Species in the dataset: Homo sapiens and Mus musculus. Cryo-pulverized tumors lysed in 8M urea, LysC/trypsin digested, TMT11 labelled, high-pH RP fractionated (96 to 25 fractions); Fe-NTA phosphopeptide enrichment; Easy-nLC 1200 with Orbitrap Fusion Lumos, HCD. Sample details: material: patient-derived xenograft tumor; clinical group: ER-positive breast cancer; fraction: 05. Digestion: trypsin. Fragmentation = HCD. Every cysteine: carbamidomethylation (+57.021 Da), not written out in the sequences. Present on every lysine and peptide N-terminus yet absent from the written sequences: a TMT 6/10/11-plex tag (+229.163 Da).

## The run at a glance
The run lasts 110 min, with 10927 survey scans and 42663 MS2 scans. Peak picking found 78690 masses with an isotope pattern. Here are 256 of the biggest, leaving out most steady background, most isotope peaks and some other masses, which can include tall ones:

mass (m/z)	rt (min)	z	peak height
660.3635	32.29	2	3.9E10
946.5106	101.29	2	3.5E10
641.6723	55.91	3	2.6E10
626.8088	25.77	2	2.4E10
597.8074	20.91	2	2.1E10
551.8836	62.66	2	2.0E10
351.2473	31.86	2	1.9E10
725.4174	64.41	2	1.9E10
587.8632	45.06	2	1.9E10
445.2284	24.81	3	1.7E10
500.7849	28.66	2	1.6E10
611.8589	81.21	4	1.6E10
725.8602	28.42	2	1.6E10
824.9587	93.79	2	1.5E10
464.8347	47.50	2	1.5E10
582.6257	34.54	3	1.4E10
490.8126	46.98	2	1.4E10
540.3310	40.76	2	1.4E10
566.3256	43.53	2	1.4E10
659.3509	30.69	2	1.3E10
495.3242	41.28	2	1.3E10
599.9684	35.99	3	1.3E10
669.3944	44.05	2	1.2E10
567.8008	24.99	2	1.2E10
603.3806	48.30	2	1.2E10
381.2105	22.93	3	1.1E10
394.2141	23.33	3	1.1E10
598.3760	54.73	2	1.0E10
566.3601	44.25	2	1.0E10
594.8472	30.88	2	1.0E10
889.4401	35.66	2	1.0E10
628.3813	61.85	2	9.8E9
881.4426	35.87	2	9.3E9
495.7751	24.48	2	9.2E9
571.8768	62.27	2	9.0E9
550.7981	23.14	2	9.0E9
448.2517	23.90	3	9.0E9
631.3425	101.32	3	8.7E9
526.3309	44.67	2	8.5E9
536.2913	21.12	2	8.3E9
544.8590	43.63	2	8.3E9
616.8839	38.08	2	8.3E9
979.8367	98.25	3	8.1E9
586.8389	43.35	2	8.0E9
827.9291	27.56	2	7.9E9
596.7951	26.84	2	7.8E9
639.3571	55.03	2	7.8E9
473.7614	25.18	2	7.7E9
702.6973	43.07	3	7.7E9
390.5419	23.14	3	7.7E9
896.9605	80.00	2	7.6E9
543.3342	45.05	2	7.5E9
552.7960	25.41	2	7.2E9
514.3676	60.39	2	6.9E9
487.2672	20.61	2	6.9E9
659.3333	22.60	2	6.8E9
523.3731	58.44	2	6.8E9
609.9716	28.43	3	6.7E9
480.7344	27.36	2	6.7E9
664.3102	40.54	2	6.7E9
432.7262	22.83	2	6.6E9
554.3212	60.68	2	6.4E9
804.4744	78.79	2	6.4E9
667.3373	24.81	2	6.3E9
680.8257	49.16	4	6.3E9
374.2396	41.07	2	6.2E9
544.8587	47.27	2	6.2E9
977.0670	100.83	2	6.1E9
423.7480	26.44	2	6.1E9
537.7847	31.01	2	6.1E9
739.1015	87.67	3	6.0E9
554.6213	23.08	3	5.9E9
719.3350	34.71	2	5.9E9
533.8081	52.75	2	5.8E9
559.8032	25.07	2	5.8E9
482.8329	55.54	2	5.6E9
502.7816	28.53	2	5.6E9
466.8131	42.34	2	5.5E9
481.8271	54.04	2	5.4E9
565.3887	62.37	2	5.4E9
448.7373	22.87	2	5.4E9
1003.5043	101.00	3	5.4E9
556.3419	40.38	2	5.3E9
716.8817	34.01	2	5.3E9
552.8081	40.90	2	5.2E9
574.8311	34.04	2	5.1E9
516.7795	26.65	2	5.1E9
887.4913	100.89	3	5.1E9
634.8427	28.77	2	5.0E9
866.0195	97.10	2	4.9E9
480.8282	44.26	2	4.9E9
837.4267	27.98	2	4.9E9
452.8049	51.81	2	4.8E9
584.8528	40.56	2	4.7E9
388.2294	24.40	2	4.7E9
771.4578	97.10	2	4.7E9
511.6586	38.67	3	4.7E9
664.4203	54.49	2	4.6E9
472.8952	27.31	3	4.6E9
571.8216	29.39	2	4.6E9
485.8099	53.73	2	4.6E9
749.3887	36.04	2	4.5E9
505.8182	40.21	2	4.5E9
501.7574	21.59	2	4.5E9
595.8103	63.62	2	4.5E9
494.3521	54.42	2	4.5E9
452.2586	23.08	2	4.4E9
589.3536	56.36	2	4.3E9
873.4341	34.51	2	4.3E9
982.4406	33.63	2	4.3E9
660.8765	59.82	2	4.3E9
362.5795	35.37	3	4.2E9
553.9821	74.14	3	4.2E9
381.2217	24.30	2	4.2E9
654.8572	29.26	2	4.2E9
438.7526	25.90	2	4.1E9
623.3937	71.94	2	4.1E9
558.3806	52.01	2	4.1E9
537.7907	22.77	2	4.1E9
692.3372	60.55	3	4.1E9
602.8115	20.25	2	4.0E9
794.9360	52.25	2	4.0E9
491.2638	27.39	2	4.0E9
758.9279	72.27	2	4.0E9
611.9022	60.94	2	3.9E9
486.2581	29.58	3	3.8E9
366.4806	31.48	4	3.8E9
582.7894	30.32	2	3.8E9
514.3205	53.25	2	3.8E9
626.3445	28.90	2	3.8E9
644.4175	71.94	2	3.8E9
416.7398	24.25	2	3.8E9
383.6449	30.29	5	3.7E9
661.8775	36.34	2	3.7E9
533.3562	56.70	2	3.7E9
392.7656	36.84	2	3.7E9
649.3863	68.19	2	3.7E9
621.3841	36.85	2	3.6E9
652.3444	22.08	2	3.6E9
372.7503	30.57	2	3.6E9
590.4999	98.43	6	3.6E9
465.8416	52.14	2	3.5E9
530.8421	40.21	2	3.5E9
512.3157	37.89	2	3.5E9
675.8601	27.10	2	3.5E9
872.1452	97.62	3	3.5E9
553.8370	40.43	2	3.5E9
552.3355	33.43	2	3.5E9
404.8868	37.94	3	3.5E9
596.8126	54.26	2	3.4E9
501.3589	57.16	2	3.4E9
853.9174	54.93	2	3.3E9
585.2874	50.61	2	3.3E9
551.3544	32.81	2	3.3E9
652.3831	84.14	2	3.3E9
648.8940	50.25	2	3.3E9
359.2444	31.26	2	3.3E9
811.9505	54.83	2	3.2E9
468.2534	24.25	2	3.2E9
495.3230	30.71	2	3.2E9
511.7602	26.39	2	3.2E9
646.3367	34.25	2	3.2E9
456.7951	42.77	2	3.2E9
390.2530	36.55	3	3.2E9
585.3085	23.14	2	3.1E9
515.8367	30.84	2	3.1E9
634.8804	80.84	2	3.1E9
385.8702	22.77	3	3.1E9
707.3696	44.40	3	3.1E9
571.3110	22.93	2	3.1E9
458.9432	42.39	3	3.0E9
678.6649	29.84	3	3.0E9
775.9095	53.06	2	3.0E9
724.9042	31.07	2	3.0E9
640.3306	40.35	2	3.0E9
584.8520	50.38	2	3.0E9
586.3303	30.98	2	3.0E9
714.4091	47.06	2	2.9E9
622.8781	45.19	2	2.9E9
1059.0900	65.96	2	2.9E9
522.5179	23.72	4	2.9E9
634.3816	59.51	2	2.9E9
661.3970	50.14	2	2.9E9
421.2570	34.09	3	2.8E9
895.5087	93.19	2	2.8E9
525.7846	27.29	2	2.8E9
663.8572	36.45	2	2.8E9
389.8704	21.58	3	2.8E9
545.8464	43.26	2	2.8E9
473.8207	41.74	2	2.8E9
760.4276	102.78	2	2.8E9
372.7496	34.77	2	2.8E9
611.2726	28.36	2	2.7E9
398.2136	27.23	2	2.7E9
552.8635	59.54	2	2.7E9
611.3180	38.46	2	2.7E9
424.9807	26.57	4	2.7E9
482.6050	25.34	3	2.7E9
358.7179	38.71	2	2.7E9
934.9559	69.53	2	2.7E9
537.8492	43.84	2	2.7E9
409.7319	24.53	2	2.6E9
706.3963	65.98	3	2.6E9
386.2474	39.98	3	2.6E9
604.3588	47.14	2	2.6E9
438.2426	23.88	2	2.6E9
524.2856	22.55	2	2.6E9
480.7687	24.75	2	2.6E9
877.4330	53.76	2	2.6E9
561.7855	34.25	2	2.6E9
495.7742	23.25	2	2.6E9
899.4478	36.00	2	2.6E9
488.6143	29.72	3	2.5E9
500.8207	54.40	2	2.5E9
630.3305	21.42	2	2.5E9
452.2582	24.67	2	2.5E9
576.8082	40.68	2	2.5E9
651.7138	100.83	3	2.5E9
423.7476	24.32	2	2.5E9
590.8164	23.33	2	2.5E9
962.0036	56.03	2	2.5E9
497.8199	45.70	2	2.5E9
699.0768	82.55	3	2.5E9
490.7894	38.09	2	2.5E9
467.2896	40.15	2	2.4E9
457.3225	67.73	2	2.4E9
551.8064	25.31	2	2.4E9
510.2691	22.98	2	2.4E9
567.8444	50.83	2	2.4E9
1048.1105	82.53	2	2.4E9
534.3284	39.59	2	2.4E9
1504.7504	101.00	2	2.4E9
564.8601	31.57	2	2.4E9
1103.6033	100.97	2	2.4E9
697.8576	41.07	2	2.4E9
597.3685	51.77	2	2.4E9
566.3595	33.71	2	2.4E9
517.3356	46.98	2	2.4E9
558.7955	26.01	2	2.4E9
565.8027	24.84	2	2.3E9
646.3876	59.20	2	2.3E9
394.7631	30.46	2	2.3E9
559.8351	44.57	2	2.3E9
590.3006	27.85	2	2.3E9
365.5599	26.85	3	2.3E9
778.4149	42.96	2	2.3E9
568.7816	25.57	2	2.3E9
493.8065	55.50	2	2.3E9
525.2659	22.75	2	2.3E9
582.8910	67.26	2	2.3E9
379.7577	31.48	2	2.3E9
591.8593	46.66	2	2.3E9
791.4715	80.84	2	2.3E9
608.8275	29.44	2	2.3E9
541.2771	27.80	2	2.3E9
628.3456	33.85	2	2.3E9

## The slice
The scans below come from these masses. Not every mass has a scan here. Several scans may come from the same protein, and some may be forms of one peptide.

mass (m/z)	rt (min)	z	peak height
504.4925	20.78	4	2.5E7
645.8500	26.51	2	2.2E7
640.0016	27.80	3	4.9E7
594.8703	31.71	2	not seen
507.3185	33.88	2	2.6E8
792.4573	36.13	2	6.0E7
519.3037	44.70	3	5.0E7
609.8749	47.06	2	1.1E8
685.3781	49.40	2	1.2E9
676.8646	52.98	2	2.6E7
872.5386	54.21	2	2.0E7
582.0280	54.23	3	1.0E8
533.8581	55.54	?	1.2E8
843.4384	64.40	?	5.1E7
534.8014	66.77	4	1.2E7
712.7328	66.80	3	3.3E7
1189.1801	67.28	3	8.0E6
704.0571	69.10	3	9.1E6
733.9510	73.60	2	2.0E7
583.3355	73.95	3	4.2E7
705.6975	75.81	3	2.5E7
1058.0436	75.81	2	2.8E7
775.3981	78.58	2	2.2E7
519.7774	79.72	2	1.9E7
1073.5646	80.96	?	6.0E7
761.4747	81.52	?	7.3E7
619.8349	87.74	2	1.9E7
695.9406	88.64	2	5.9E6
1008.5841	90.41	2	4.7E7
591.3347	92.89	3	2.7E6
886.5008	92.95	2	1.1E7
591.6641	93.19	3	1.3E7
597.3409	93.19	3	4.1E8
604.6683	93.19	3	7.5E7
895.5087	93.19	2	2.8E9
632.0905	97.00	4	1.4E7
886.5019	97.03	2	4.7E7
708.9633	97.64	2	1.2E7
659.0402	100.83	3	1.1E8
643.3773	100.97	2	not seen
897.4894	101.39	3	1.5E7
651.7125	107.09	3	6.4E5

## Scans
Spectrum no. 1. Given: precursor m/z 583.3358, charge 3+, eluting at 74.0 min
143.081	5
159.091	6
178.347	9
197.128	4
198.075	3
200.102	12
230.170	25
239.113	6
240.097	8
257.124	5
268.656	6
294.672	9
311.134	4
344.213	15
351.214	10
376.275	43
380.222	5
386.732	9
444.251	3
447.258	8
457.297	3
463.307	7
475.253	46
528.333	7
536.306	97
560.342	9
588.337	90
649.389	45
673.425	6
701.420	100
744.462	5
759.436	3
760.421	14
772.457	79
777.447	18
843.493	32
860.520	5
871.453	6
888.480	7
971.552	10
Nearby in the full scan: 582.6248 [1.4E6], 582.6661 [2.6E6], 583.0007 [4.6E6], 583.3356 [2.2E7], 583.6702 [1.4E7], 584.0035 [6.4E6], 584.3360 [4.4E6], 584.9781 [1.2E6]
Explained peaks: y1 +K (376.28); y2 +C (536.31); y2 2+ (268.66); y3 +L (649.39); y4 +Q (777.45); b1 +N (344.21); b2 +M (475.25); b3 +L (588.34); b4 +L (701.42); b5 +A (772.46); b6 +A (843.49); b7 +Q (971.55); y4-H2O (759.44); y4-NH3 (760.42); y5-NH3 (888.48); a2 (447.26); a3 (560.34); a4 (673.43); a5 (744.46); int AA (143.08); int AQ (200.10); int QQ (257.12); intact tag (230.17)
ID: NMLLAAQQLCK
Chance of being right: 0.99
Source protein: Transcription factor AP-2 gamma (TFAP2C, Q92754)

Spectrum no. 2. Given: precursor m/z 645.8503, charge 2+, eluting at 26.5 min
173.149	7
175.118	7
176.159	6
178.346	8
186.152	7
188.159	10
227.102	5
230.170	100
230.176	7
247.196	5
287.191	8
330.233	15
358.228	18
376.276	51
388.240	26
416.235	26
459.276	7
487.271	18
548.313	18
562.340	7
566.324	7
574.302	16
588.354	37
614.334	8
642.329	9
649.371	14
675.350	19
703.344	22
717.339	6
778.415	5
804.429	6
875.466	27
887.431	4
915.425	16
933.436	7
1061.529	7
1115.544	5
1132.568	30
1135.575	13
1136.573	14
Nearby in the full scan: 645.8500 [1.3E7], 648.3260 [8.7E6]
Explained peaks: y1 +K (376.28); y3 +GE (562.34); y4 +S (649.37); y5 +E (778.42); y6 +P (875.47); b1 +G (287.19); b2 +E (416.24); b4 +PE (642.33); b7 +SGE (915.43); a2 (388.24); a4 (614.33); a7 (887.43); intact tag (230.17)
ID: GEPESGEK
Chance of being right: 0.99
Source protein: Heterochromatin protein 1-binding protein 3 (Hp1bp3, Q3TEA8, Mus musculus)

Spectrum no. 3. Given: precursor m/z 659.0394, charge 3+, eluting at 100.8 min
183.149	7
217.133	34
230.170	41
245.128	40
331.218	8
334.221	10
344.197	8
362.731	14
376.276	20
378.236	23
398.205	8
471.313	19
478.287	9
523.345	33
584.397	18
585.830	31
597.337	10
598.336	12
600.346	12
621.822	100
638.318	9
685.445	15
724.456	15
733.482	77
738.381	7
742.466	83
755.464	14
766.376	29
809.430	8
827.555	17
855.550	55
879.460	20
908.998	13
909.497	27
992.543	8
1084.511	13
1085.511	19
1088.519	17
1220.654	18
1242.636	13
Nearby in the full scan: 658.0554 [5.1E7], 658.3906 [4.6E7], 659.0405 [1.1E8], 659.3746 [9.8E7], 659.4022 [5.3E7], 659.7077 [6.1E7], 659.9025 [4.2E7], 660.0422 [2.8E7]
Explained peaks: y1 +K (376.28); y2 +F (523.35); y4 +PI (733.48); b1 +T (331.22); b2 +F (478.29); b3 +C (638.32); b4 +Q (766.38); b5 +L (879.46); b6 +I (992.54); b8 +LD[Cation:Na] (1242.64); a4 (738.38); intact tag (230.17)
ID: TFCQLILDPIFK with a sodium ion in place of a proton (+21.982 Da); the site is not settled
Chance of being right: 0.90
Source protein: Elongation factor 2 (EEF2, P13639)

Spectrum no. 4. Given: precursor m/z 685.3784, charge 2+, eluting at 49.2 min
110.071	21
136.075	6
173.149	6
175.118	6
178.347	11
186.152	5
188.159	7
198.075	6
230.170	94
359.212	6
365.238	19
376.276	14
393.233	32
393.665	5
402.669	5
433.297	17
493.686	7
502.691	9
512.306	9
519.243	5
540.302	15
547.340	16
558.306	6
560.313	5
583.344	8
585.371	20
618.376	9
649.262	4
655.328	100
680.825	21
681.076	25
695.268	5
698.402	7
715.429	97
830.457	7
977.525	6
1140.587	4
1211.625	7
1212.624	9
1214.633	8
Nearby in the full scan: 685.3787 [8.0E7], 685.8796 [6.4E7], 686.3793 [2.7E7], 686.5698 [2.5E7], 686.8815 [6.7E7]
Explained peaks: y1 +K (376.28); y2 +G (433.30); y3 +N (547.34); y4 +A (618.38); y5 +P (715.43); y6 +D (830.46); y7 +F (977.53); b1 +Y (393.23); b2 +F (540.30); b3 +D (655.33); y5-NH3 (698.40); a1 (365.24); a2 (512.31); imm(Y) (136.08); intact tag (230.17)
ID: YFDPANGK
Chance of being right: 0.99
Source protein: Elongation factor 2 (EEF2, P13639)

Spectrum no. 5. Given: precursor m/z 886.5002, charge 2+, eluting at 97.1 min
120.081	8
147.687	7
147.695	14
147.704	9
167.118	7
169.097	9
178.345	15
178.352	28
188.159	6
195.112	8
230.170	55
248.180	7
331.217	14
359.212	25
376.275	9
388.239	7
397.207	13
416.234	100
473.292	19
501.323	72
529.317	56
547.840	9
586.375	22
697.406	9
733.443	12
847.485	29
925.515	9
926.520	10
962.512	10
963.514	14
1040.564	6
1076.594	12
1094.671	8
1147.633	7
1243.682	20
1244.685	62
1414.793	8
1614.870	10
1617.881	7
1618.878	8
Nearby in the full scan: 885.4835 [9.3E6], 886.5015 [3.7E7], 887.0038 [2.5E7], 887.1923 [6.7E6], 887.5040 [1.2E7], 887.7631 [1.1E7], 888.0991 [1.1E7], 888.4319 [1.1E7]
Explained peaks: y1 +K (376.28); y2 +D[Dehydrated] (473.29); y3 +L (586.38); y4 +F (733.44); y5 +N (847.49); y6 +D (962.51); y9 +PAL (1243.68); b1 +E (359.21); b2 +G (416.23); b3 +I (529.32); b5 +PA (697.41); b7 +LD (925.52); a1 (331.22); a2 (388.24); a3 (501.32); int PA (169.10); int PALD (397.21); imm(F) (120.08); intact tag (230.17); b7 isotope (926.52)
ID: EGIPALDNFLD[Dehydrated]K
Chance of being right: 0.90
Source protein: Elongation factor 2 (EEF2, P13639)

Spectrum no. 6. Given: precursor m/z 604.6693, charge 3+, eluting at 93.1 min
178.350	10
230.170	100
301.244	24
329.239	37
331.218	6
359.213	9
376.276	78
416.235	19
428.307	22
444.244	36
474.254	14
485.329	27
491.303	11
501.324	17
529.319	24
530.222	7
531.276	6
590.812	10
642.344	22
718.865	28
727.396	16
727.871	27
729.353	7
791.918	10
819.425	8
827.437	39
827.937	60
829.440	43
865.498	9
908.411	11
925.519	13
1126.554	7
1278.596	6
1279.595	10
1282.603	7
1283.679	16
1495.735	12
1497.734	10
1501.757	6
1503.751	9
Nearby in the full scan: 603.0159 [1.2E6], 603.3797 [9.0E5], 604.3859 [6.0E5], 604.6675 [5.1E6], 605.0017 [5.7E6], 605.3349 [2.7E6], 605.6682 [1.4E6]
Against scan 5, the neutral mass is about 40.00 Da heavier. The peaks in common include scan 5's b1, b2, b3 and y1. Shifted by that mass: scan 5's y9 to 1283.68.
Explained peaks: y1 +K (376.28); y2 +D (491.30); y5 +NFL (865.50); y9 (1283.68); y9 2+ (642.34); y11 2+ +GI (727.40); b1 +E (359.21); b2 +G (416.24); b3 +I (529.32); a1 (331.22); a3 (501.32); intact tag (230.17)
ID: EGIPALDNFLDK with a sodium ion in place of a proton (+21.982 Da); the site is not settled
Chance of being right: 0.90
Source protein: Elongation factor 2 (EEF2, P13639)

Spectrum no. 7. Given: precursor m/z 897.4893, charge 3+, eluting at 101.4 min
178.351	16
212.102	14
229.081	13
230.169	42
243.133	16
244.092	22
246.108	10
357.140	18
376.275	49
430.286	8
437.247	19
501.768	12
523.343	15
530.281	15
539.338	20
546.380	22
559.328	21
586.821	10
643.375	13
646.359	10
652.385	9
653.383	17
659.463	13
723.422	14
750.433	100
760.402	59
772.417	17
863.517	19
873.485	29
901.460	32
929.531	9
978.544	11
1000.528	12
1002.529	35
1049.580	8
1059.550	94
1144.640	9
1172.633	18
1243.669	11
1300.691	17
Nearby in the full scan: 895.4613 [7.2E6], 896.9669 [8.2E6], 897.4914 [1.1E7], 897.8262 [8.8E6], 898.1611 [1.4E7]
Explained peaks: y1 +K (376.28); y2 +Y (539.34); y3 +N (653.38); y4 +P (750.43); y5 +L (863.52); y6 +D (978.54); y7 +A (1049.58); b2 +SL (430.29); b3 +E (559.33); b4 +S (646.36); b5 +N (760.40); b6 +L (873.49); b7 +E (1002.53); b8 +G (1059.55); b9 +L (1172.63); b10 +A (1243.67); b11 +G (1300.69); a9 (1144.64); int PN (212.10); int LE (243.13); intact tag (230.17)
ID: SLESNLEGLAGVLEADLPNYK
Chance of being right: 0.99
Source protein: Nuclear cap-binding protein subunit 1 (NCBP1, Q09161)

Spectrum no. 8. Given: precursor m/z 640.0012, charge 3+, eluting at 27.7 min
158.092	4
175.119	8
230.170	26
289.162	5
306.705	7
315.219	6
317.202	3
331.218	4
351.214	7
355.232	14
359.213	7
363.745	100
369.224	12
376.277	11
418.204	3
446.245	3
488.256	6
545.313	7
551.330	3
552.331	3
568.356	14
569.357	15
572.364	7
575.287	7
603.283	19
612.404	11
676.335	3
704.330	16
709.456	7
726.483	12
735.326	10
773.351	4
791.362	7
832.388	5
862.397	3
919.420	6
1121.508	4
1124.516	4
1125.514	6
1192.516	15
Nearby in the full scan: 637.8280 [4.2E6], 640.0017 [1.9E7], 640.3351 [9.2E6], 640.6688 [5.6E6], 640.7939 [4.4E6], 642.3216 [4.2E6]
Explained peaks: y1 +K (376.28); y3 2+ +PR (315.22); y4 +P (726.48); y4 2+ (363.75); b1 +E (359.21); b2 +E (488.26); b3 +D (603.28); b4 +T (704.33); b5 +S (791.36); b6 +A (862.40); b7 +G (919.42); b10 +TGD (1192.52); y3-NH3 (612.40); y3-NH3 2+ (306.71); y4-NH3 (709.46); y4-NH3 2+ (355.23); b5-H2O (773.35); a1 (331.22); a3 (575.29); a4 (676.34); int PPR (351.21); intact tag (230.17)
ID: EEDTSAGTGDPPRK
Chance of being right: 0.99
Source protein: Ubiquitin carboxyl-terminal hydrolase 5 (Usp5, P56399, Mus musculus)

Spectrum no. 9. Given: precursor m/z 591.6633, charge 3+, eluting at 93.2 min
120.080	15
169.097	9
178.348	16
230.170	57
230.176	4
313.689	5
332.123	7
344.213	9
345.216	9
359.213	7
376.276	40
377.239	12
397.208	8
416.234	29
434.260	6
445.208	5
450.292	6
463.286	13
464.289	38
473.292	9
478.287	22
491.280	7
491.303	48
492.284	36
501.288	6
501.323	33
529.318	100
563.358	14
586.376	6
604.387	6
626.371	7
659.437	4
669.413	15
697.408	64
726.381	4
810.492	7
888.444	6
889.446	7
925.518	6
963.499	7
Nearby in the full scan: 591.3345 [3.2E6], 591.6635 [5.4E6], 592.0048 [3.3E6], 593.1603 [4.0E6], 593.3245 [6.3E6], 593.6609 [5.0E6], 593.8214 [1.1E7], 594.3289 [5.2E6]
Against scan 5, the neutral mass is about 0.98 Da heavier. The peaks in common include scan 5's b1, b2, b3, b5, b7 and y1. Shifted by that mass: scan 5's y6 to 963.50.
Explained peaks: y1 +K (376.28); y2 +D (491.30); y3 +L (604.39); y6 +DN[Ammonia-loss]F (963.50); b1 +E (359.21); b2 +G (416.23); b3 +I (529.32); b4 +P (626.37); b5 +A (697.41); b6 +L (810.49); b7 +D (925.52); y2-H2O (473.29); y3-H2O (586.38); a3 (501.32); a5 (669.41); int PA (169.10); int PALD (397.21); imm(F) (120.08); intact tag (230.17)
ID: EGIPALDN[Ammonia-loss]FLDK
Chance of being right: 0.75
Lower-ranked matches: other, 0.25
Source protein: Elongation factor 2 (EEF2, P13639), if the peptide is right

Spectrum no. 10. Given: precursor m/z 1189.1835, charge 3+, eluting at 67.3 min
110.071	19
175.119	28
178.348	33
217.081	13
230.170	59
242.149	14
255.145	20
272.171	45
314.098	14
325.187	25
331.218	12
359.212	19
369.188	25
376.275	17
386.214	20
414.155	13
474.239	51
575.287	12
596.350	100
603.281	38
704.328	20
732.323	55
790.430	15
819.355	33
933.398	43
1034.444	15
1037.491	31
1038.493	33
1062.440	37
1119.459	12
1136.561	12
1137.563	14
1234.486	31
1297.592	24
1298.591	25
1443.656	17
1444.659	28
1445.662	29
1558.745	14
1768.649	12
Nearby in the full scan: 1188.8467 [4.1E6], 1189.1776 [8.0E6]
Explained peaks: y1 +R (175.12); y2 +P (272.17); y3 +N (386.21); y5 +PI (596.35); y7 +GH (790.43); y9 +SC (1037.49); y10 +V (1136.56); y12 +FC (1443.66); b1 +E (359.21); b2 +D (474.24); b3 +E (603.28); b4 +E (732.32); b5 +S (819.36); b6 +N (933.40); b7 +E (1062.44); b8 +G (1119.46); b9 +D (1234.49); y2-NH3 (255.15); y3-NH3 (369.19); a1 (331.22); a3 (575.29); a4 (704.33); a7 (1034.44); int ES (217.08); int LQ (242.15); int PIN (325.19); imm(H) (110.07); intact tag (230.17); y9 isotope (1038.49); y10 isotope (1137.56); y12 isotope (1444.66); y12 2nd isotope (1445.66)
ID: EDEESNEGDSDDTDLQIFCVSCGHPINPR via the M+1 peak
Chance of being right: 0.98
Source protein: CXXC-type zinc finger protein 1 (CXXC1, Q9P0U4)

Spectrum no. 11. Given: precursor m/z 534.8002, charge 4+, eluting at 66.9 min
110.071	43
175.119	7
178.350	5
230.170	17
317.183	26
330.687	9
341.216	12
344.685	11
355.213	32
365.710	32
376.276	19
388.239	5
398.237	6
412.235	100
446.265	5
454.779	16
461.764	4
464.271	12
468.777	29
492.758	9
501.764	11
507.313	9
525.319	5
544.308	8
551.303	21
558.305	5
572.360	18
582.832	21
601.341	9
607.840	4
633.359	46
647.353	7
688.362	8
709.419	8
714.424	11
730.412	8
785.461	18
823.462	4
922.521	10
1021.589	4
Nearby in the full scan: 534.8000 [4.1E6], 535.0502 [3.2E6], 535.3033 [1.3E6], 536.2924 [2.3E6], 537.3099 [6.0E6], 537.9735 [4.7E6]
Explained peaks: y1 +K (376.28); y3 +PC (633.36); y3 2+ (317.18); y4 +P (730.41); y4 2+ (365.71); b4 (572.36); b5 +H (709.42); b5 2+ (355.21); b6 +N (823.46); b6 2+ (412.24); b7 2+ +I (468.78); b8 2+ +I (525.32); b9 2+ +D (582.83); b10 2+ +E (647.35); int NII (341.22); imm(H) (110.07); intact tag (230.17)
ID: IATGHNIIDELPPCK
Chance of being right: 0.99
Source protein: Synaptophysin-like protein 1 (SYPL1, Q16563)

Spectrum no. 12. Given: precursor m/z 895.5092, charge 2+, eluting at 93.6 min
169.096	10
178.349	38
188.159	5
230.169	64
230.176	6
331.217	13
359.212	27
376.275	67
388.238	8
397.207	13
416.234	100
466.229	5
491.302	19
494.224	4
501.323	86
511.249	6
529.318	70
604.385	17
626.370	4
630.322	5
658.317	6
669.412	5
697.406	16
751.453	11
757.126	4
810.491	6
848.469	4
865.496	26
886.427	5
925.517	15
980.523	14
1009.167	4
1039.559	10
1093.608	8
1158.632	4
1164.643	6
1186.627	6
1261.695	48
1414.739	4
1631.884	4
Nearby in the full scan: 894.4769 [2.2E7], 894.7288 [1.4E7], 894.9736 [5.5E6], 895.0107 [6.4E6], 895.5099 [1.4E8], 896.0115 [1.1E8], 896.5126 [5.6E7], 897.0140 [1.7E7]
Relative to scan 5, the neutral mass is about 18.02 Da heavier. Shared peaks include scan 5's b1, b2, b3, b5, b7 and y1. Shifted by that mass: scan 5's y2 to 491.30, y3 to 604.39, y4 to 751.45, y5 to 865.50, y6 to 980.52.
Explained peaks: y1 +K (376.28); y2 +D (491.30); y3 +L (604.39); y4 +F (751.45); y5 +N (865.50); y6 +D (980.52); y7 +L (1093.61); y8 +A (1164.64); y9 +P (1261.70); b1 +E (359.21); b2 +G (416.23); b3 +I (529.32); b4 +P (626.37); b5 +A (697.41); b6 +L (810.49); b7 +D (925.52); b8 +N (1039.56); b9 +F (1186.63); b11 +LD (1414.74); y5-NH3 (848.47); a1 (331.22); a2 (388.24); a3 (501.32); a5 (669.41); a9 (1158.63); int PA (169.10); int PALD (397.21); int PALDN (511.25); int PALDNF (658.32); intact tag (230.17)
ID: EGIPALDNFLDK
Chance of being right: 0.99
Source protein: Elongation factor 2 (EEF2, P13639)

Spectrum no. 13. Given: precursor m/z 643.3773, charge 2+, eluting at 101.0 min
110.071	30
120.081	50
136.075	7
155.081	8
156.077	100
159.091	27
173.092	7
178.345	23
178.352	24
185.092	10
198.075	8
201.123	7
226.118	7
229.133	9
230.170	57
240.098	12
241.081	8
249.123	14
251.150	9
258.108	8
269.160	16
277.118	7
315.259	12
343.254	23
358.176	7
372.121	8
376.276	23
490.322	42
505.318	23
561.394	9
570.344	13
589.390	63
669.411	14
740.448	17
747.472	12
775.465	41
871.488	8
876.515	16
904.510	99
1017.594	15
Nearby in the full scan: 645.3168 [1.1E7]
Explained peaks: y1 +H (156.08); y2 +L (269.16); b1 +L (343.25); b2 +F (490.32); b3 +V (589.39); b4 +W (775.47); b5 +E (904.51); b6 +I (1017.59); y2-H2O (251.15); a1 (315.26); a3 (561.39); a4 (747.47); a5 (876.52); imm(H) (110.07); imm(F) (120.08); imm(W) (159.09); intact tag (230.17)
ID: LFVWEILH
Chance of being right: 0.99
Source protein: Nuclear cap-binding protein subunit 1 (NCBP1, Q09161)

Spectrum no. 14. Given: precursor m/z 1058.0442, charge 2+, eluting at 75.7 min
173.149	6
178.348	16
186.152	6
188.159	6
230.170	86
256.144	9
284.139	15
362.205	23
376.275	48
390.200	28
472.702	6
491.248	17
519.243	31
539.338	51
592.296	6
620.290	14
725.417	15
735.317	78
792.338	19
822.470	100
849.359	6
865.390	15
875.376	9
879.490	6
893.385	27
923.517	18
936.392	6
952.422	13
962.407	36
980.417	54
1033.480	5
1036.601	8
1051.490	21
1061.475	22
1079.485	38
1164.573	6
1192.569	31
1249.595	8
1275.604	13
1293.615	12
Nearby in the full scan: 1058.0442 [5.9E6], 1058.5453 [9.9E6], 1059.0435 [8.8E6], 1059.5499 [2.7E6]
Explained peaks: y1 +K (376.28); y2 +Y (539.34); y3 +W (725.42); y4 +P (822.47); y5 +T (923.52); y6 +L (1036.60); b1 +C (390.20); b2 +E (519.24); b3 +T (620.29); b4 +D (735.32); b5 +G (792.34); b6 +T (893.39); b7 +S (980.42); b8 +V (1079.49); b9 +L (1192.57); b10 +T (1293.62); b6-H2O (875.38); b7-H2O (962.41); b8-H2O (1061.48); b10-H2O (1275.60); a1 (362.21); a2 (491.25); a3 (592.30); a6 (865.39); a7 (952.42); a8 (1051.49); a9 (1164.57); int PW-CO (256.14); int PW (284.14); intact tag (230.17)
ID: CETDGTSVLTPWYK
Chance of being right: 0.99
Source protein: Nuclear cap-binding protein subunit 1 (NCBP1, Q09161)

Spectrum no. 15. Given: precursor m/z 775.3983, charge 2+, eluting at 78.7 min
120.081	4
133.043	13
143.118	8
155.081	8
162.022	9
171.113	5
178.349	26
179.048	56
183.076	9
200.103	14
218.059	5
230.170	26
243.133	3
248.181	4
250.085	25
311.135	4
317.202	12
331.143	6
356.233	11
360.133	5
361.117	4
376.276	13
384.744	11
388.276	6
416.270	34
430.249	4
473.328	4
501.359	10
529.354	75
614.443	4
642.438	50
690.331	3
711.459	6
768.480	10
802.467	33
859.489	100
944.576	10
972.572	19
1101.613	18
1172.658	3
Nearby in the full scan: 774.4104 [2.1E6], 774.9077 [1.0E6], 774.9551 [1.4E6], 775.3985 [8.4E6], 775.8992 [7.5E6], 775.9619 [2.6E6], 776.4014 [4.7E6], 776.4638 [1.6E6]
Explained peaks: y1 +C (179.05); y2 +A (250.09); b1 +S (317.20); b2 +V (416.27); b3 +L (529.35); b4 +L (642.44); b5 +C (802.47); b6 +G (859.49); b7 +I (972.57); b8 +E (1101.61); b9 +A (1172.66); y3-H2O (360.13); y3-NH3 (361.12); a2 (388.28); a3 (501.36); a4 (614.44); a7 (944.58); int GI-CO (143.12); int GI (171.11); int AQ (200.10); int CG (218.06); int IE (243.13); int LCG (331.14); imm(C(cam)) (133.04); intact tag (230.17)
ID: SVLLCGIEAQAC
Chance of being right: 0.99
Source protein: Isochorismatase domain-containing protein 2 (ISOC2, Q96AB3)

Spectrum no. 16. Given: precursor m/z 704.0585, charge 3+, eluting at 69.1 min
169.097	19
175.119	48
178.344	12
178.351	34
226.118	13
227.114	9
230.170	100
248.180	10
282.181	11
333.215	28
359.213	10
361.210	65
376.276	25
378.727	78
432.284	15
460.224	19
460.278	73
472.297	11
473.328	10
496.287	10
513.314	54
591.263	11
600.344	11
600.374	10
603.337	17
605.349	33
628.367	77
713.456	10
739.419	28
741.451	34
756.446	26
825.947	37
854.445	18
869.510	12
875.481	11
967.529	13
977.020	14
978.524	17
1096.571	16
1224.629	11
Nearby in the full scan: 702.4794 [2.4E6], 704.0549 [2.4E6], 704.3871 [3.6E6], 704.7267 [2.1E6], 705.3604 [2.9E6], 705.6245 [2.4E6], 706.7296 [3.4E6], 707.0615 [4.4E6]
Explained peaks: y1 +R (175.12); y4 +PQL (513.31); y6 +SR (756.45); y6 2+ (378.73); y14 2+ (825.95); y15 2+ +V (875.48); b1 +M (361.21); b2 +V (460.28); b4 +PA (628.37); b5 +L (741.45); b6 +Q (869.51); y4-NH3 (496.29); y6-NH3 (739.42); y7-NH3 (854.45); y8-NH3 (967.53); y9-NH3 (1096.57); y10-NH3 (1224.63); a1 (333.22); a2 (432.28); a4 (600.37); a5 (713.46); int PA (169.10); int PQ (226.12); int PAL (282.18); intact tag (230.17)
ID: MVPALQQELDSRPQLR
Chance of being right: 0.99
Source protein: Isochorismatase domain-containing protein 2 (ISOC2, Q96AB3)

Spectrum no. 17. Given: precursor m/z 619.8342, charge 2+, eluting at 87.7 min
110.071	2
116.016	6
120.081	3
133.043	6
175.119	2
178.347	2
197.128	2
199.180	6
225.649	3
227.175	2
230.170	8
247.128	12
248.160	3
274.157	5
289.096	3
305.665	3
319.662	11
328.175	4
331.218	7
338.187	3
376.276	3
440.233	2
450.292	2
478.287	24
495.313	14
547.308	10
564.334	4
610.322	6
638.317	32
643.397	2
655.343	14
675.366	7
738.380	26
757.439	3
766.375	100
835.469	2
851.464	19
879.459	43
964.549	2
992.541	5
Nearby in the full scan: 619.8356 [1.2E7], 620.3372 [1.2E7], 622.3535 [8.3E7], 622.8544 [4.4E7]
Against scan 3, this peptide measures about 736.44 Da lighter. Recurring here: that scan's b1, b2, b3, b4, b5 and b6.
Explained peaks: y2 +LD (247.13); b1 +T (331.22); b2 +F (478.29); b3 +C (638.32); b4 +Q (766.38); b5 +L (879.46); b6 +I (992.54); a2 (450.29); a3 (610.32); a4 (738.38); a5 (851.46); a6 (964.55); int LI-CO (199.18); int LI (227.18); int CQ (289.10); imm(F) (120.08); imm(C(cam)) (133.04); intact tag (230.17)
ID: TFCQLILD
Chance of being right: 0.99
Source protein: Elongation factor 2 (EEF2, P13639)

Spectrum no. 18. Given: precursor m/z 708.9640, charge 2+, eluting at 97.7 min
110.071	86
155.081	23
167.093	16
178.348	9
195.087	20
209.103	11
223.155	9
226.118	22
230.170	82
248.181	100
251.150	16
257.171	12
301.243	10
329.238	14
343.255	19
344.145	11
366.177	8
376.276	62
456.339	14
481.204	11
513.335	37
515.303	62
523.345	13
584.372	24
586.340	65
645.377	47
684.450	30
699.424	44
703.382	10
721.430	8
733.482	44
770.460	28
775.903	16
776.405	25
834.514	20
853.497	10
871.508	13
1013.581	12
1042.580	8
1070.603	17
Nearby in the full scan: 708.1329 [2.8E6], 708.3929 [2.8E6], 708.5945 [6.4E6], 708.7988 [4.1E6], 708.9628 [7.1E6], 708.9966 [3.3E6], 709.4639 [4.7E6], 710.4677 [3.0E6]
Against scan 3, the neutral mass is about 558.18 Da lighter. The peaks in common include that scan's y1, y2 and y4. Moved by the same mass: scan 3's b8 to 684.45 (b4 here).
Explained peaks: y1 +K (376.28); y2 +F (523.35); y4 +PI (733.48); b1 +L (343.26); b2 +I (456.34); b4 +LD (684.45); intact tag (230.17)
ID: LILDPIFK
Chance of being right: 0.98
Source protein: Elongation factor 2 (EEF2, P13639)

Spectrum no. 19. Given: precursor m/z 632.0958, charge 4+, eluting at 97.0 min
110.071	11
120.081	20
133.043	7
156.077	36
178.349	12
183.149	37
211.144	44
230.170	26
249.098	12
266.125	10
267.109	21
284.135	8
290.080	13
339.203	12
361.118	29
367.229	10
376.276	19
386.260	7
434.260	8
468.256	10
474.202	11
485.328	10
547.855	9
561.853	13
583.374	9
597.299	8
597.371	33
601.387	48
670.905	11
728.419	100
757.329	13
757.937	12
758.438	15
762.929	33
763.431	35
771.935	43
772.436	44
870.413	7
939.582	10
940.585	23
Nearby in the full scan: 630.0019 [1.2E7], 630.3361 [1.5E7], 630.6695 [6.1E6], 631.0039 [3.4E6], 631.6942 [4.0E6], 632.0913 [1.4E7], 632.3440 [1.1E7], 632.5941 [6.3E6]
Explained peaks: y1 +H (156.08); y2 +Q (284.14); y4 +AL (468.26); y5 +E (597.30); y6 +C (757.33); y7 +L (870.41); b1 +H (367.23); b7 2+ (561.85); b8 2+ +A (597.37); b9 2+ +F (670.91); b10 2+ +D (728.42); b11 2+ +S (771.94); y2-H2O (266.13); y2-NH3 (267.11); b11-H2O 2+ (762.93); int CE (290.08); int CEA (361.12); int LCEA (474.20); imm(H) (110.07); imm(F) (120.08); imm(C(cam)) (133.04); intact tag (230.17); b11-H2O 2+ isotope (763.43); b11 2+ isotope (772.44)
ID: HILRPYLAFDSILCEALQH
Chance of being right: 0.99
Source protein: Nuclear cap-binding protein subunit 1 (NCBP1, Q09161)

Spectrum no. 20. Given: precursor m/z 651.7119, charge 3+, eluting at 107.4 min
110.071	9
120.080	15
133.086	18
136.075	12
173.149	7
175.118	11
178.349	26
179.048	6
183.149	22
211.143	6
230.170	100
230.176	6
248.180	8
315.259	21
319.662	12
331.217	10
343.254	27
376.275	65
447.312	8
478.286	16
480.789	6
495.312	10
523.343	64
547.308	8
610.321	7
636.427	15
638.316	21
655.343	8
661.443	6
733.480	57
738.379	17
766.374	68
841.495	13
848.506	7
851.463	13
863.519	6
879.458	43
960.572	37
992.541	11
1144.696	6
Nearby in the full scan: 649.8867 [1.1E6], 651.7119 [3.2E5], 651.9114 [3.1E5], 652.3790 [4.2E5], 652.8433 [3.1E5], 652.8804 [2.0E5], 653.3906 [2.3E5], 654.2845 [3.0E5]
Against scan 3, the neutral mass is about 21.98 Da lighter. Recurring here: scan 3's b2, b3, b4, b5, b6, y1, y2 and y4.
Explained peaks: y1 +K (376.28); y2 +F (523.34); y3 +I (636.43); y4 +P (733.48); y5 +D (848.51); b1 +T (331.22); b2 +F (478.29); b3 +C (638.32); b4 +Q (766.37); b5 +L (879.46); b6 +I (992.54); a3 (610.32); a4 (738.38); a5 (851.46); int PI-CO (183.15); int PI (211.14); imm(F) (120.08); intact tag (230.17)
ID: TFCQLILDPIFK
Chance of being right: 0.99
Source protein: Elongation factor 2 (EEF2, P13639)

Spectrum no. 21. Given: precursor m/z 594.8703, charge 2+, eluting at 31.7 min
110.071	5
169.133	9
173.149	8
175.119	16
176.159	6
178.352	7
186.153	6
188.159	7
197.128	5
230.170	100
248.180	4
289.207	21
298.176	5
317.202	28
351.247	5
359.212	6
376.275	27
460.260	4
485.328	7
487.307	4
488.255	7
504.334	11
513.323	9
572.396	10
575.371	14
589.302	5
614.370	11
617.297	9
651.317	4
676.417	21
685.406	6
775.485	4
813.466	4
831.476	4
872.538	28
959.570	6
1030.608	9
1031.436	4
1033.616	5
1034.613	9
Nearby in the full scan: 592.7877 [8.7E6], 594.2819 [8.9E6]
Explained peaks: y1 +K (376.28); y2 +Q (504.33); y3 +A (575.37); y4 +T (676.42); y5 +V (775.49); y6 +P (872.54); b1 +S (317.20); b3 +PV (513.32); b4 +T (614.37); b5 +A (685.41); b6 +Q (813.47); y2-NH3 (487.31); a1 (289.21); a3 (485.33); int PV-CO (169.13); int PV (197.13); int PVT (298.18); intact tag (230.17)
ID: SPVTAQK
Chance of being right: 0.99
Source protein: Elongation factor 2 (EEF2, P13639)

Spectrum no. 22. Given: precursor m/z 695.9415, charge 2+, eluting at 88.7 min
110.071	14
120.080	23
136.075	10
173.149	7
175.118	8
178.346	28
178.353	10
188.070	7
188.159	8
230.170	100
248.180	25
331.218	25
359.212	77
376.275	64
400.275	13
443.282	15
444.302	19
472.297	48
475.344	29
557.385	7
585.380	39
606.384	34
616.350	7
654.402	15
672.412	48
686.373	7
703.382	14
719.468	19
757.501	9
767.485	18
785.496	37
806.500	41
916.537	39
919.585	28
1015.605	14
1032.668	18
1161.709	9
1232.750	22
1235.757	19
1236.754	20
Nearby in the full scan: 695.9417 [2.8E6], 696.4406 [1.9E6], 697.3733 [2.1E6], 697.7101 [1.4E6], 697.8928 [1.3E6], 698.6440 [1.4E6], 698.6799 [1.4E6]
Explained peaks: y1 +K (376.28); y2 +V (475.34); y3 +M (606.38); y4 +L (719.47); y5 +S (806.50); y6 +L (919.59); y7 +I (1032.67); b1 +E (359.21); b2 +I (472.30); b3 +L (585.38); b4 +S (672.41); b5 +L (785.50); b6 +M (916.54); b7 +V (1015.61); b4-H2O (654.40); b5-H2O (767.49); a1 (331.22); a2 (444.30); a3 (557.39); a5 (757.50); intact tag (230.17)
ID: EILSLMVK
Chance of being right: 0.99
Source protein: TNF receptor-associated factor 6 (TRAF6, Q9Y4K3)

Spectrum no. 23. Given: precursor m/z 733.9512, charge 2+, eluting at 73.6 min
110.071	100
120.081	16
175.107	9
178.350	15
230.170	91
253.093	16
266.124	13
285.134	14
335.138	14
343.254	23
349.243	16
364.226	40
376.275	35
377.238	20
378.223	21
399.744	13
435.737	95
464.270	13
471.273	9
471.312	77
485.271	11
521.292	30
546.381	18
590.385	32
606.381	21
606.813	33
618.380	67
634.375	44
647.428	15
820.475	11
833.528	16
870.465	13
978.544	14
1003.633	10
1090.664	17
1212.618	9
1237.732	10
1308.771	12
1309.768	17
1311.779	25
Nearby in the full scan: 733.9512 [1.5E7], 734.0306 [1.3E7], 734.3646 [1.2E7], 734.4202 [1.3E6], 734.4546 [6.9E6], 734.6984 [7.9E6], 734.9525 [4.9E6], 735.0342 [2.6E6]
Explained peaks: y1 +K (376.28); y3 +GL (546.38); y4 +T (647.43); y6 +VS (833.53); y8 +GL (1003.63); y9 +S (1090.66); b1 +F (377.24); b2 +S (464.27); b3 +G (521.29); b4 +L (634.38); b6 +VS (820.48); b8 +TG (978.54); a1 (349.24); a4 (606.38); imm(F) (120.08); intact tag (230.17)
ID: FSGLVSTGLK
Chance of being right: 0.99
Source protein: Elongation factor 2 (EEF2, P13639)

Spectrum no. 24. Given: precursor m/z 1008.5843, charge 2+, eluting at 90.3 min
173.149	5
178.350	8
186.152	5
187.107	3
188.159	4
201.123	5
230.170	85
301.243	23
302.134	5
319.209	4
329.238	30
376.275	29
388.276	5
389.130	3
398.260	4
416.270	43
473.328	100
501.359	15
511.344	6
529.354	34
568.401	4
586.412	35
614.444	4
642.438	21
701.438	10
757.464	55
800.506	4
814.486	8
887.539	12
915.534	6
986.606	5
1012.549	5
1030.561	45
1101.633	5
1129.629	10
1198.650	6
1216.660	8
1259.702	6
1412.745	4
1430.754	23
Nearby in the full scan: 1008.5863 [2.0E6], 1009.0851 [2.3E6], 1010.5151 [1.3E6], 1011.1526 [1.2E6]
Explained peaks: y1 +K (376.28); y2 +P (473.33); y3 +L (586.41); y4 +D (701.44); y5 +V (800.51); y6 +S (887.54); y7 +V (986.61); y8 +D (1101.63); y10 +GT (1259.70); b1 +V (329.24); b2 +S (416.27); b3 +L (529.35); b4 +L (642.44); b5 +D (757.46); b6 +G (814.49); b7 +T (915.53); b8 +D (1030.56); b9 +V (1129.63); b10 +S (1216.66); b12 +VD (1430.75); y3-H2O (568.40); b2-H2O (398.26); b3-H2O (511.34); b8-H2O (1012.55); b10-H2O (1198.65); b12-H2O (1412.75); a1 (301.24); a2 (388.28); a3 (501.36); a4 (614.44); int VS (187.11); int SL (201.12); int DVS (302.13); int DGTD (389.13); intact tag (230.17)
ID: VSLLDGTDVSVDLPK
Chance of being right: 0.99
Source protein: Band 4.1-like protein 5 (EPB41L5, Q9HCM4)

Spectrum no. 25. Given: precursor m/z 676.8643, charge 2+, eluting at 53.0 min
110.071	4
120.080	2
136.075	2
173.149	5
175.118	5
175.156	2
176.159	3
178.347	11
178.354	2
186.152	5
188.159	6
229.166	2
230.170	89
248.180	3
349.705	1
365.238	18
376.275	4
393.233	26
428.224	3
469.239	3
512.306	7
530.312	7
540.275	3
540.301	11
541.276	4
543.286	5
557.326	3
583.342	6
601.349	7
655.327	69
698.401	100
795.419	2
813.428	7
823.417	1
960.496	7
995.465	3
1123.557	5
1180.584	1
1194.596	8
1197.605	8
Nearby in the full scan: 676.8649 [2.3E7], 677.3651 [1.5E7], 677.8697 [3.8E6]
Against scan 4, the neutral mass is about 17.03 Da lighter. The peaks in common include scan 4's b1, b2, b3 and y1. Shifted by that mass: scan 4's y3 to 530.31, y4 to 601.35, y5 to 698.40, y6 to 813.43, y7 to 960.50.
Explained peaks: y1 +K (376.28); y3 +N[Ammonia-loss]G (530.31); y4 +A (601.35); y5 +P (698.40); y5 2+ (349.71); y6 +D (813.43); y7 +F (960.50); b1 +Y (393.23); b2 +F (540.30); b3 +D (655.33); b5 +PA (823.42); y4-H2O (583.34); y6-H2O (795.42); a1 (365.24); a2 (512.31); imm(F) (120.08); imm(Y) (136.08); intact tag (230.17)
ID: YFDPAN[Ammonia-loss]GK
Chance of being right: 0.75
Lower-ranked matches: other, 0.25
Source protein: Elongation factor 2 (EEF2, P13639), if the peptide is right

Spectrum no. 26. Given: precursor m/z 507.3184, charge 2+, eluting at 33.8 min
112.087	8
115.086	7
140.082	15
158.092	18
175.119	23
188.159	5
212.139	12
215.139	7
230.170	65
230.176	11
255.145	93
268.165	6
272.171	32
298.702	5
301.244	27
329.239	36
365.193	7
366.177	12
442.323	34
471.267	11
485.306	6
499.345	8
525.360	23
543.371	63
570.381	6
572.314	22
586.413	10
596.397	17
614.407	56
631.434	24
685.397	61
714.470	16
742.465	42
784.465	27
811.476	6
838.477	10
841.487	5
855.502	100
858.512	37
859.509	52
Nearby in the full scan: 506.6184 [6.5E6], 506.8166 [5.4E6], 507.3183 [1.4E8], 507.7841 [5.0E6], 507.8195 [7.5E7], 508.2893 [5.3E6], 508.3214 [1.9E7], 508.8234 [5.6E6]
Explained peaks: y1 +R (175.12); y2 +P (272.17); y4 +AQ (471.27); y5 +T (572.31); y6 +L (685.40); b1 +V (329.24); b2 +L (442.32); b3 +T (543.37); b4 +A (614.41); b5 +Q (742.47); y1-NH3 (158.09); y2-NH3 (255.15); b3-H2O (525.36); b4-H2O (596.40); a1 (301.24); a4 (586.41); a5 (714.47); int LT (215.14); imm(R-NH3) (112.09); intact tag (230.17)
ID: VLTAQPR
Chance of being right: 0.99
Source protein: Elongation factor 2 (EEF2, P13639)

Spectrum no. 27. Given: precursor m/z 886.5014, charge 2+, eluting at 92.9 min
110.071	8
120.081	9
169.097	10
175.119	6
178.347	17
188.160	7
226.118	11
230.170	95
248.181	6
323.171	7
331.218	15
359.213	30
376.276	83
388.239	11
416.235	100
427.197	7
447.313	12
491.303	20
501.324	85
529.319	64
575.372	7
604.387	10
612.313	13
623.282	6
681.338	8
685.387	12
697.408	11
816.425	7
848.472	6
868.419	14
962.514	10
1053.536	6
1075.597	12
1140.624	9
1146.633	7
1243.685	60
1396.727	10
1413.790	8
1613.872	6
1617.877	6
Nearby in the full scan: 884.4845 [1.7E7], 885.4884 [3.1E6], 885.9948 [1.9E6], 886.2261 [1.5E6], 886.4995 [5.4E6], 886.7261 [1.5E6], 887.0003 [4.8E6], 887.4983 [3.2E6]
The same precursor as scan 5, but 4 min earlier. A modification may sit on another residue here, which would move the fragments between the two sites. Shared peaks include that scan's b1, b2, b3, b5, y1, y6 and y9.
Explained peaks: y1 +K (376.28); y2 +D (491.30); y3 +L (604.39); y6 +D[Dehydrated]NF (962.51); y7 +L (1075.60); y8 +A (1146.63); y9 +P (1243.69); y11 +GI (1413.79); b1 +E (359.21); b2 +G (416.24); b3 +I (529.32); b5 +PA (697.41); b11 (1396.73); y5-NH3 (848.47); a1 (331.22); a2 (388.24); a3 (501.32); int PA (169.10); imm(F) (120.08); intact tag (230.17)
ID: EGIPALD[Dehydrated]NFLDK
Chance of being right: 0.90
Source protein: Elongation factor 2 (EEF2, P13639)

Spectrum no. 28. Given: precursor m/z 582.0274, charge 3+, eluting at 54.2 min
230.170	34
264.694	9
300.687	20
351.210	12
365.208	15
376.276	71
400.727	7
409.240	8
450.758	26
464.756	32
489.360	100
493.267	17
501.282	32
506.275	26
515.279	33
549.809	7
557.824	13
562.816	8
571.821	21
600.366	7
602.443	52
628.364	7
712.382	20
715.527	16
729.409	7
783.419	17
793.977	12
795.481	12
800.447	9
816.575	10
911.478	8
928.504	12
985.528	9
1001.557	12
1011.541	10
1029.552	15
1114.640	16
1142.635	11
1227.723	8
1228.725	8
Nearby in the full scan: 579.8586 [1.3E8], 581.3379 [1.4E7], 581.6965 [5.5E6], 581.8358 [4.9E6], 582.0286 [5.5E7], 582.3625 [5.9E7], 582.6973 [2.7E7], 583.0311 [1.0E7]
Explained peaks: y1 +K (376.28); y2 +L (489.36); y3 +I (602.44); y4 +L (715.53); y5 +T (816.58); b3 +VRD (600.37); b3 2+ (300.69); b4 +E (729.41); b4 2+ (365.21); b5 +A (800.45); b5 2+ (400.73); b6 +Q (928.50); b6 2+ (464.76); b7 +T (1029.55); b7 2+ (515.28); b8 +L (1142.64); b8 2+ (571.82); b9 2+ +I (628.36); b4-NH3 (712.38); b5-NH3 (783.42); b6-NH3 (911.48); b7-H2O (1011.54); b7-H2O 2+ (506.28); b8-H2O 2+ (562.82); a7 (1001.56); a8 (1114.64); intact tag (230.17)
ID: VRDEAQTLILK
Chance of being right: 0.99
Source protein: Isoform 3 of CLIP-associating protein 2 (CLASP2, O75122-3)

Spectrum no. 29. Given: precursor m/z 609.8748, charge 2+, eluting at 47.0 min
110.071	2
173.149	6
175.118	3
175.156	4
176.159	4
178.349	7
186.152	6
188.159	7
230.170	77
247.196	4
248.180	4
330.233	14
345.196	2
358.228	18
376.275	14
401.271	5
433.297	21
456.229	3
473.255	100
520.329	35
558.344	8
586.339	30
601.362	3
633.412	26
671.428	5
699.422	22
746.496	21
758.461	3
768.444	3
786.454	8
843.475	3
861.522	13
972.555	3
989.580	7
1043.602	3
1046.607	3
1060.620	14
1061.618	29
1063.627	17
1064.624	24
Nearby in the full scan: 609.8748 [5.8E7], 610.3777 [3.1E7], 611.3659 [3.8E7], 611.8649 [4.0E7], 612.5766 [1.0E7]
Explained peaks: y1 +K (376.28); y2 +G (433.30); y3 +S (520.33); y4 +L (633.41); y5 +I (746.50); y6 +D (861.52); b1 +Q (358.23); b2 +D (473.26); b3 +I (586.34); b4 +L (699.42); b5 +S (786.45); b6 +G (843.48); b2-NH3 (456.23); b5-H2O (768.44); a1 (330.23); a3 (558.34); a4 (671.43); a5 (758.46); precursor-NH3 2+ (601.36); intact tag (230.17)
ID: QDILSGK
Chance of being right: 0.80
Lower-ranked matches: QDLLSGK, 0.15
I/L variants: identical fragment masses.
Source protein: Band 4.1-like protein 5 (EPB41L5, Q9HCM4) (or a close relative)

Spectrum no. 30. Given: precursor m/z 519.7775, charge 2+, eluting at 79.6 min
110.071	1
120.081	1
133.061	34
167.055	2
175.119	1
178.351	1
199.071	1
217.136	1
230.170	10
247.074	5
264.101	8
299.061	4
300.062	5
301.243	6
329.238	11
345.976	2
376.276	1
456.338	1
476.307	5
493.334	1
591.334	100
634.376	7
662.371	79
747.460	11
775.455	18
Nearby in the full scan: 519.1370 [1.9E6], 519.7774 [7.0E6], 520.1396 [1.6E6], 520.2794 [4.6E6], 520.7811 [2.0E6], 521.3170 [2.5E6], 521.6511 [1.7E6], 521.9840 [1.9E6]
Explained peaks: y1 +N (133.06); y2 +M (264.10); b1 +V (329.24); b2 +F (476.31); b3 +D (591.33); b4 +A (662.37); b5 +I (775.46); y2-NH3 (247.07); a1 (301.24); a4 (634.38); a5 (747.46); imm(F) (120.08); intact tag (230.17)
ID: VFDAIMN
Chance of being right: 0.99
Source protein: Elongation factor 2 (EEF2, P13639)

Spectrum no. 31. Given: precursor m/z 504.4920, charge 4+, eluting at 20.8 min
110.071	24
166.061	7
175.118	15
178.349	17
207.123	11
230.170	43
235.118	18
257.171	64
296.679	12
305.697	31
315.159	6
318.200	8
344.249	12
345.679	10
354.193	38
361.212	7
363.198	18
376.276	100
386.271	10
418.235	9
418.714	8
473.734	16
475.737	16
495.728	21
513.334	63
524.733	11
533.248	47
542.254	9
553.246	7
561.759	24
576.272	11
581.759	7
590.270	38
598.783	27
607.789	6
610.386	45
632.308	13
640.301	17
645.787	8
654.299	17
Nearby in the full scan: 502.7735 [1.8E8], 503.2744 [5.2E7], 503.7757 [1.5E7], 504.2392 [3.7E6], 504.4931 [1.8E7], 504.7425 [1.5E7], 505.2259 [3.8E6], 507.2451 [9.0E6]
Explained peaks: -
ID: unknown

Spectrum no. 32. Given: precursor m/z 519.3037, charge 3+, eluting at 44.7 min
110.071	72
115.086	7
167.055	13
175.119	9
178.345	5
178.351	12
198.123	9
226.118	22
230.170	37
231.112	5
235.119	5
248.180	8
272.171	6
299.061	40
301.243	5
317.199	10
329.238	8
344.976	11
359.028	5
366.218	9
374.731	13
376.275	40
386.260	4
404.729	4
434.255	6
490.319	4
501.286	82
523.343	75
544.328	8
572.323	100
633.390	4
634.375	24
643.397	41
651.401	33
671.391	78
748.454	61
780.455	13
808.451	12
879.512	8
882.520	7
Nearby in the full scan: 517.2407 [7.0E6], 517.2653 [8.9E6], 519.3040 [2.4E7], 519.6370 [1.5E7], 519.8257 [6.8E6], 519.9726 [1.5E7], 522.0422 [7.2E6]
Explained peaks: y1 +K (376.28); y2 +F (523.34); y3 +Q (651.40); y4 +P (748.45); y4 2+ (374.73); b1 +V (329.24); b2 +G (386.26); b3 +D (501.29); b4 +A (572.32); b5 +V (671.39); b6 +H (808.45); b6 2+ (404.73); y3-H2O (633.39); y3-NH3 (634.38); y4-NH3 2+ (366.22); a1 (301.24); a4 (544.33); a5 (643.40); a6 (780.46); int PQ-CO (198.12); int PQ (226.12); int HP (235.12); imm(H) (110.07); intact tag (230.17)
ID: VGDAVHPQFK
Chance of being right: 0.99
Source protein: Isochorismatase domain-containing protein 2 (ISOC2, Q96AB3)

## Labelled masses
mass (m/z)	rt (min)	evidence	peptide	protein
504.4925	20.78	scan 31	unassigned	-
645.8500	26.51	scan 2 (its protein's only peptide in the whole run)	GEPESGEK	Hp1bp3 (rests on one peptide)
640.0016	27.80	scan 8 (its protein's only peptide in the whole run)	EEDTSAGTGDPPRK	Usp5 (rests on one peptide)
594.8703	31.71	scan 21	SPVTAQK	EEF2
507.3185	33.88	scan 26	VLTAQPR	EEF2
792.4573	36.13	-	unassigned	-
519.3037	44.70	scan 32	VGDAVHPQFK	ISOC2
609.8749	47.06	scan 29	QDILSGK (I or L uncertain)	EPB41L5 (or a close relative)
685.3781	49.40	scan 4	YFDPANGK	EEF2
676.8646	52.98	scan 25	YFDPAN[Ammonia-loss]GK (uncertain)	EEF2, if the peptide is right
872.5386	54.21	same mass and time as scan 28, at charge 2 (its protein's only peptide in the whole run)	VRDEAQTLILK	CLASP2 (rests on one peptide)
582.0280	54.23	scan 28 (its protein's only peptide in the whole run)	VRDEAQTLILK	CLASP2 (rests on one peptide)
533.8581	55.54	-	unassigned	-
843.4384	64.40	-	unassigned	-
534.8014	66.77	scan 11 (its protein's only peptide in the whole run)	IATGHNIIDELPPCK	SYPL1 (rests on one peptide)
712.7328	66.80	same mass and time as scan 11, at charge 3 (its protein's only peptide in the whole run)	IATGHNIIDELPPCK	SYPL1 (rests on one peptide)
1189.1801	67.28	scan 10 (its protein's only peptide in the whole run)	EDEESNEGDSDDTDLQIFCVSCGHPINPR via the M+1 peak	CXXC1 (rests on one peptide)
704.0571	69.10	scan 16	MVPALQQELDSRPQLR	ISOC2
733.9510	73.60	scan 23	FSGLVSTGLK	EEF2
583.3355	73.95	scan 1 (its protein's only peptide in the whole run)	NMLLAAQQLCK	TFAP2C (rests on one peptide)
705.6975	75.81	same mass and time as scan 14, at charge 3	CETDGTSVLTPWYK	NCBP1
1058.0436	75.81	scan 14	CETDGTSVLTPWYK	NCBP1
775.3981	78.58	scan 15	SVLLCGIEAQAC	ISOC2
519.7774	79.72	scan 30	VFDAIMN	EEF2
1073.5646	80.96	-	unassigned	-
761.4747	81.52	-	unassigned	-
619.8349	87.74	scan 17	TFCQLILD	EEF2
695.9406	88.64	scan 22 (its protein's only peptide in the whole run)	EILSLMVK	TRAF6 (rests on one peptide)
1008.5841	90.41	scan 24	VSLLDGTDVSVDLPK	EPB41L5
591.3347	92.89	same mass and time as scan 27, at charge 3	EGIPALD[Dehydrated]NFLDK	EEF2
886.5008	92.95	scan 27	EGIPALD[Dehydrated]NFLDK	EEF2
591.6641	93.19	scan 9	EGIPALDN[Ammonia-loss]FLDK (uncertain)	EEF2, if the peptide is right
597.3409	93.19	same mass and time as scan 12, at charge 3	EGIPALDNFLDK	EEF2
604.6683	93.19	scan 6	EGIPALDNFLDK with a sodium ion in place of a proton (+21.982 Da) (unlocalised)	EEF2
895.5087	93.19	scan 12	EGIPALDNFLDK	EEF2
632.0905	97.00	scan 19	HILRPYLAFDSILCEALQH	NCBP1
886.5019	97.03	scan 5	EGIPALDNFLD[Dehydrated]K	EEF2
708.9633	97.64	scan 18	LILDPIFK	EEF2
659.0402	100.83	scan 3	TFCQLILDPIFK and a sodium ion in place of a proton (+21.982 Da), position not fixed by the fragments	EEF2
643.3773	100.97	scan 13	LFVWEILH	NCBP1
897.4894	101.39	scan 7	SLESNLEGLAGVLEADLPNYK	NCBP1
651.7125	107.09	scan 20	TFCQLILDPIFK	EEF2

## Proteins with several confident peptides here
- Scans 3, 4, 5, 6, 12, 17, 18, 20, 21, 23, 26, 27 and 30: 9 peptides of Elongation factor 2 (EEF2, P13639). These scans cover residues 265-272, 288-306, 360-366, 417-426, 733-739 and 846-857 of its 858 residues. Scans 9 and 25 may belong here too.
- Scans 7, 13, 14 and 19: 4 peptides of Nuclear cap-binding protein subunit 1 (NCBP1, Q09161). These scans cover residues 45-65, 248-266, 635-642 and 728-741 of its 790 residues.
- Scans 15, 16 and 32: 3 peptides of Isochorismatase domain-containing protein 2 (ISOC2, Q96AB3). These scans cover residues 87-114 and 169-178 of its 205 residues.
- Scans 24 and 29: 2 peptides of Band 4.1-like protein 5 (EPB41L5, Q9HCM4). These scans cover residues 47-61 and 145-151 of its 733 residues. 1 of the peptides could also come from a close relative.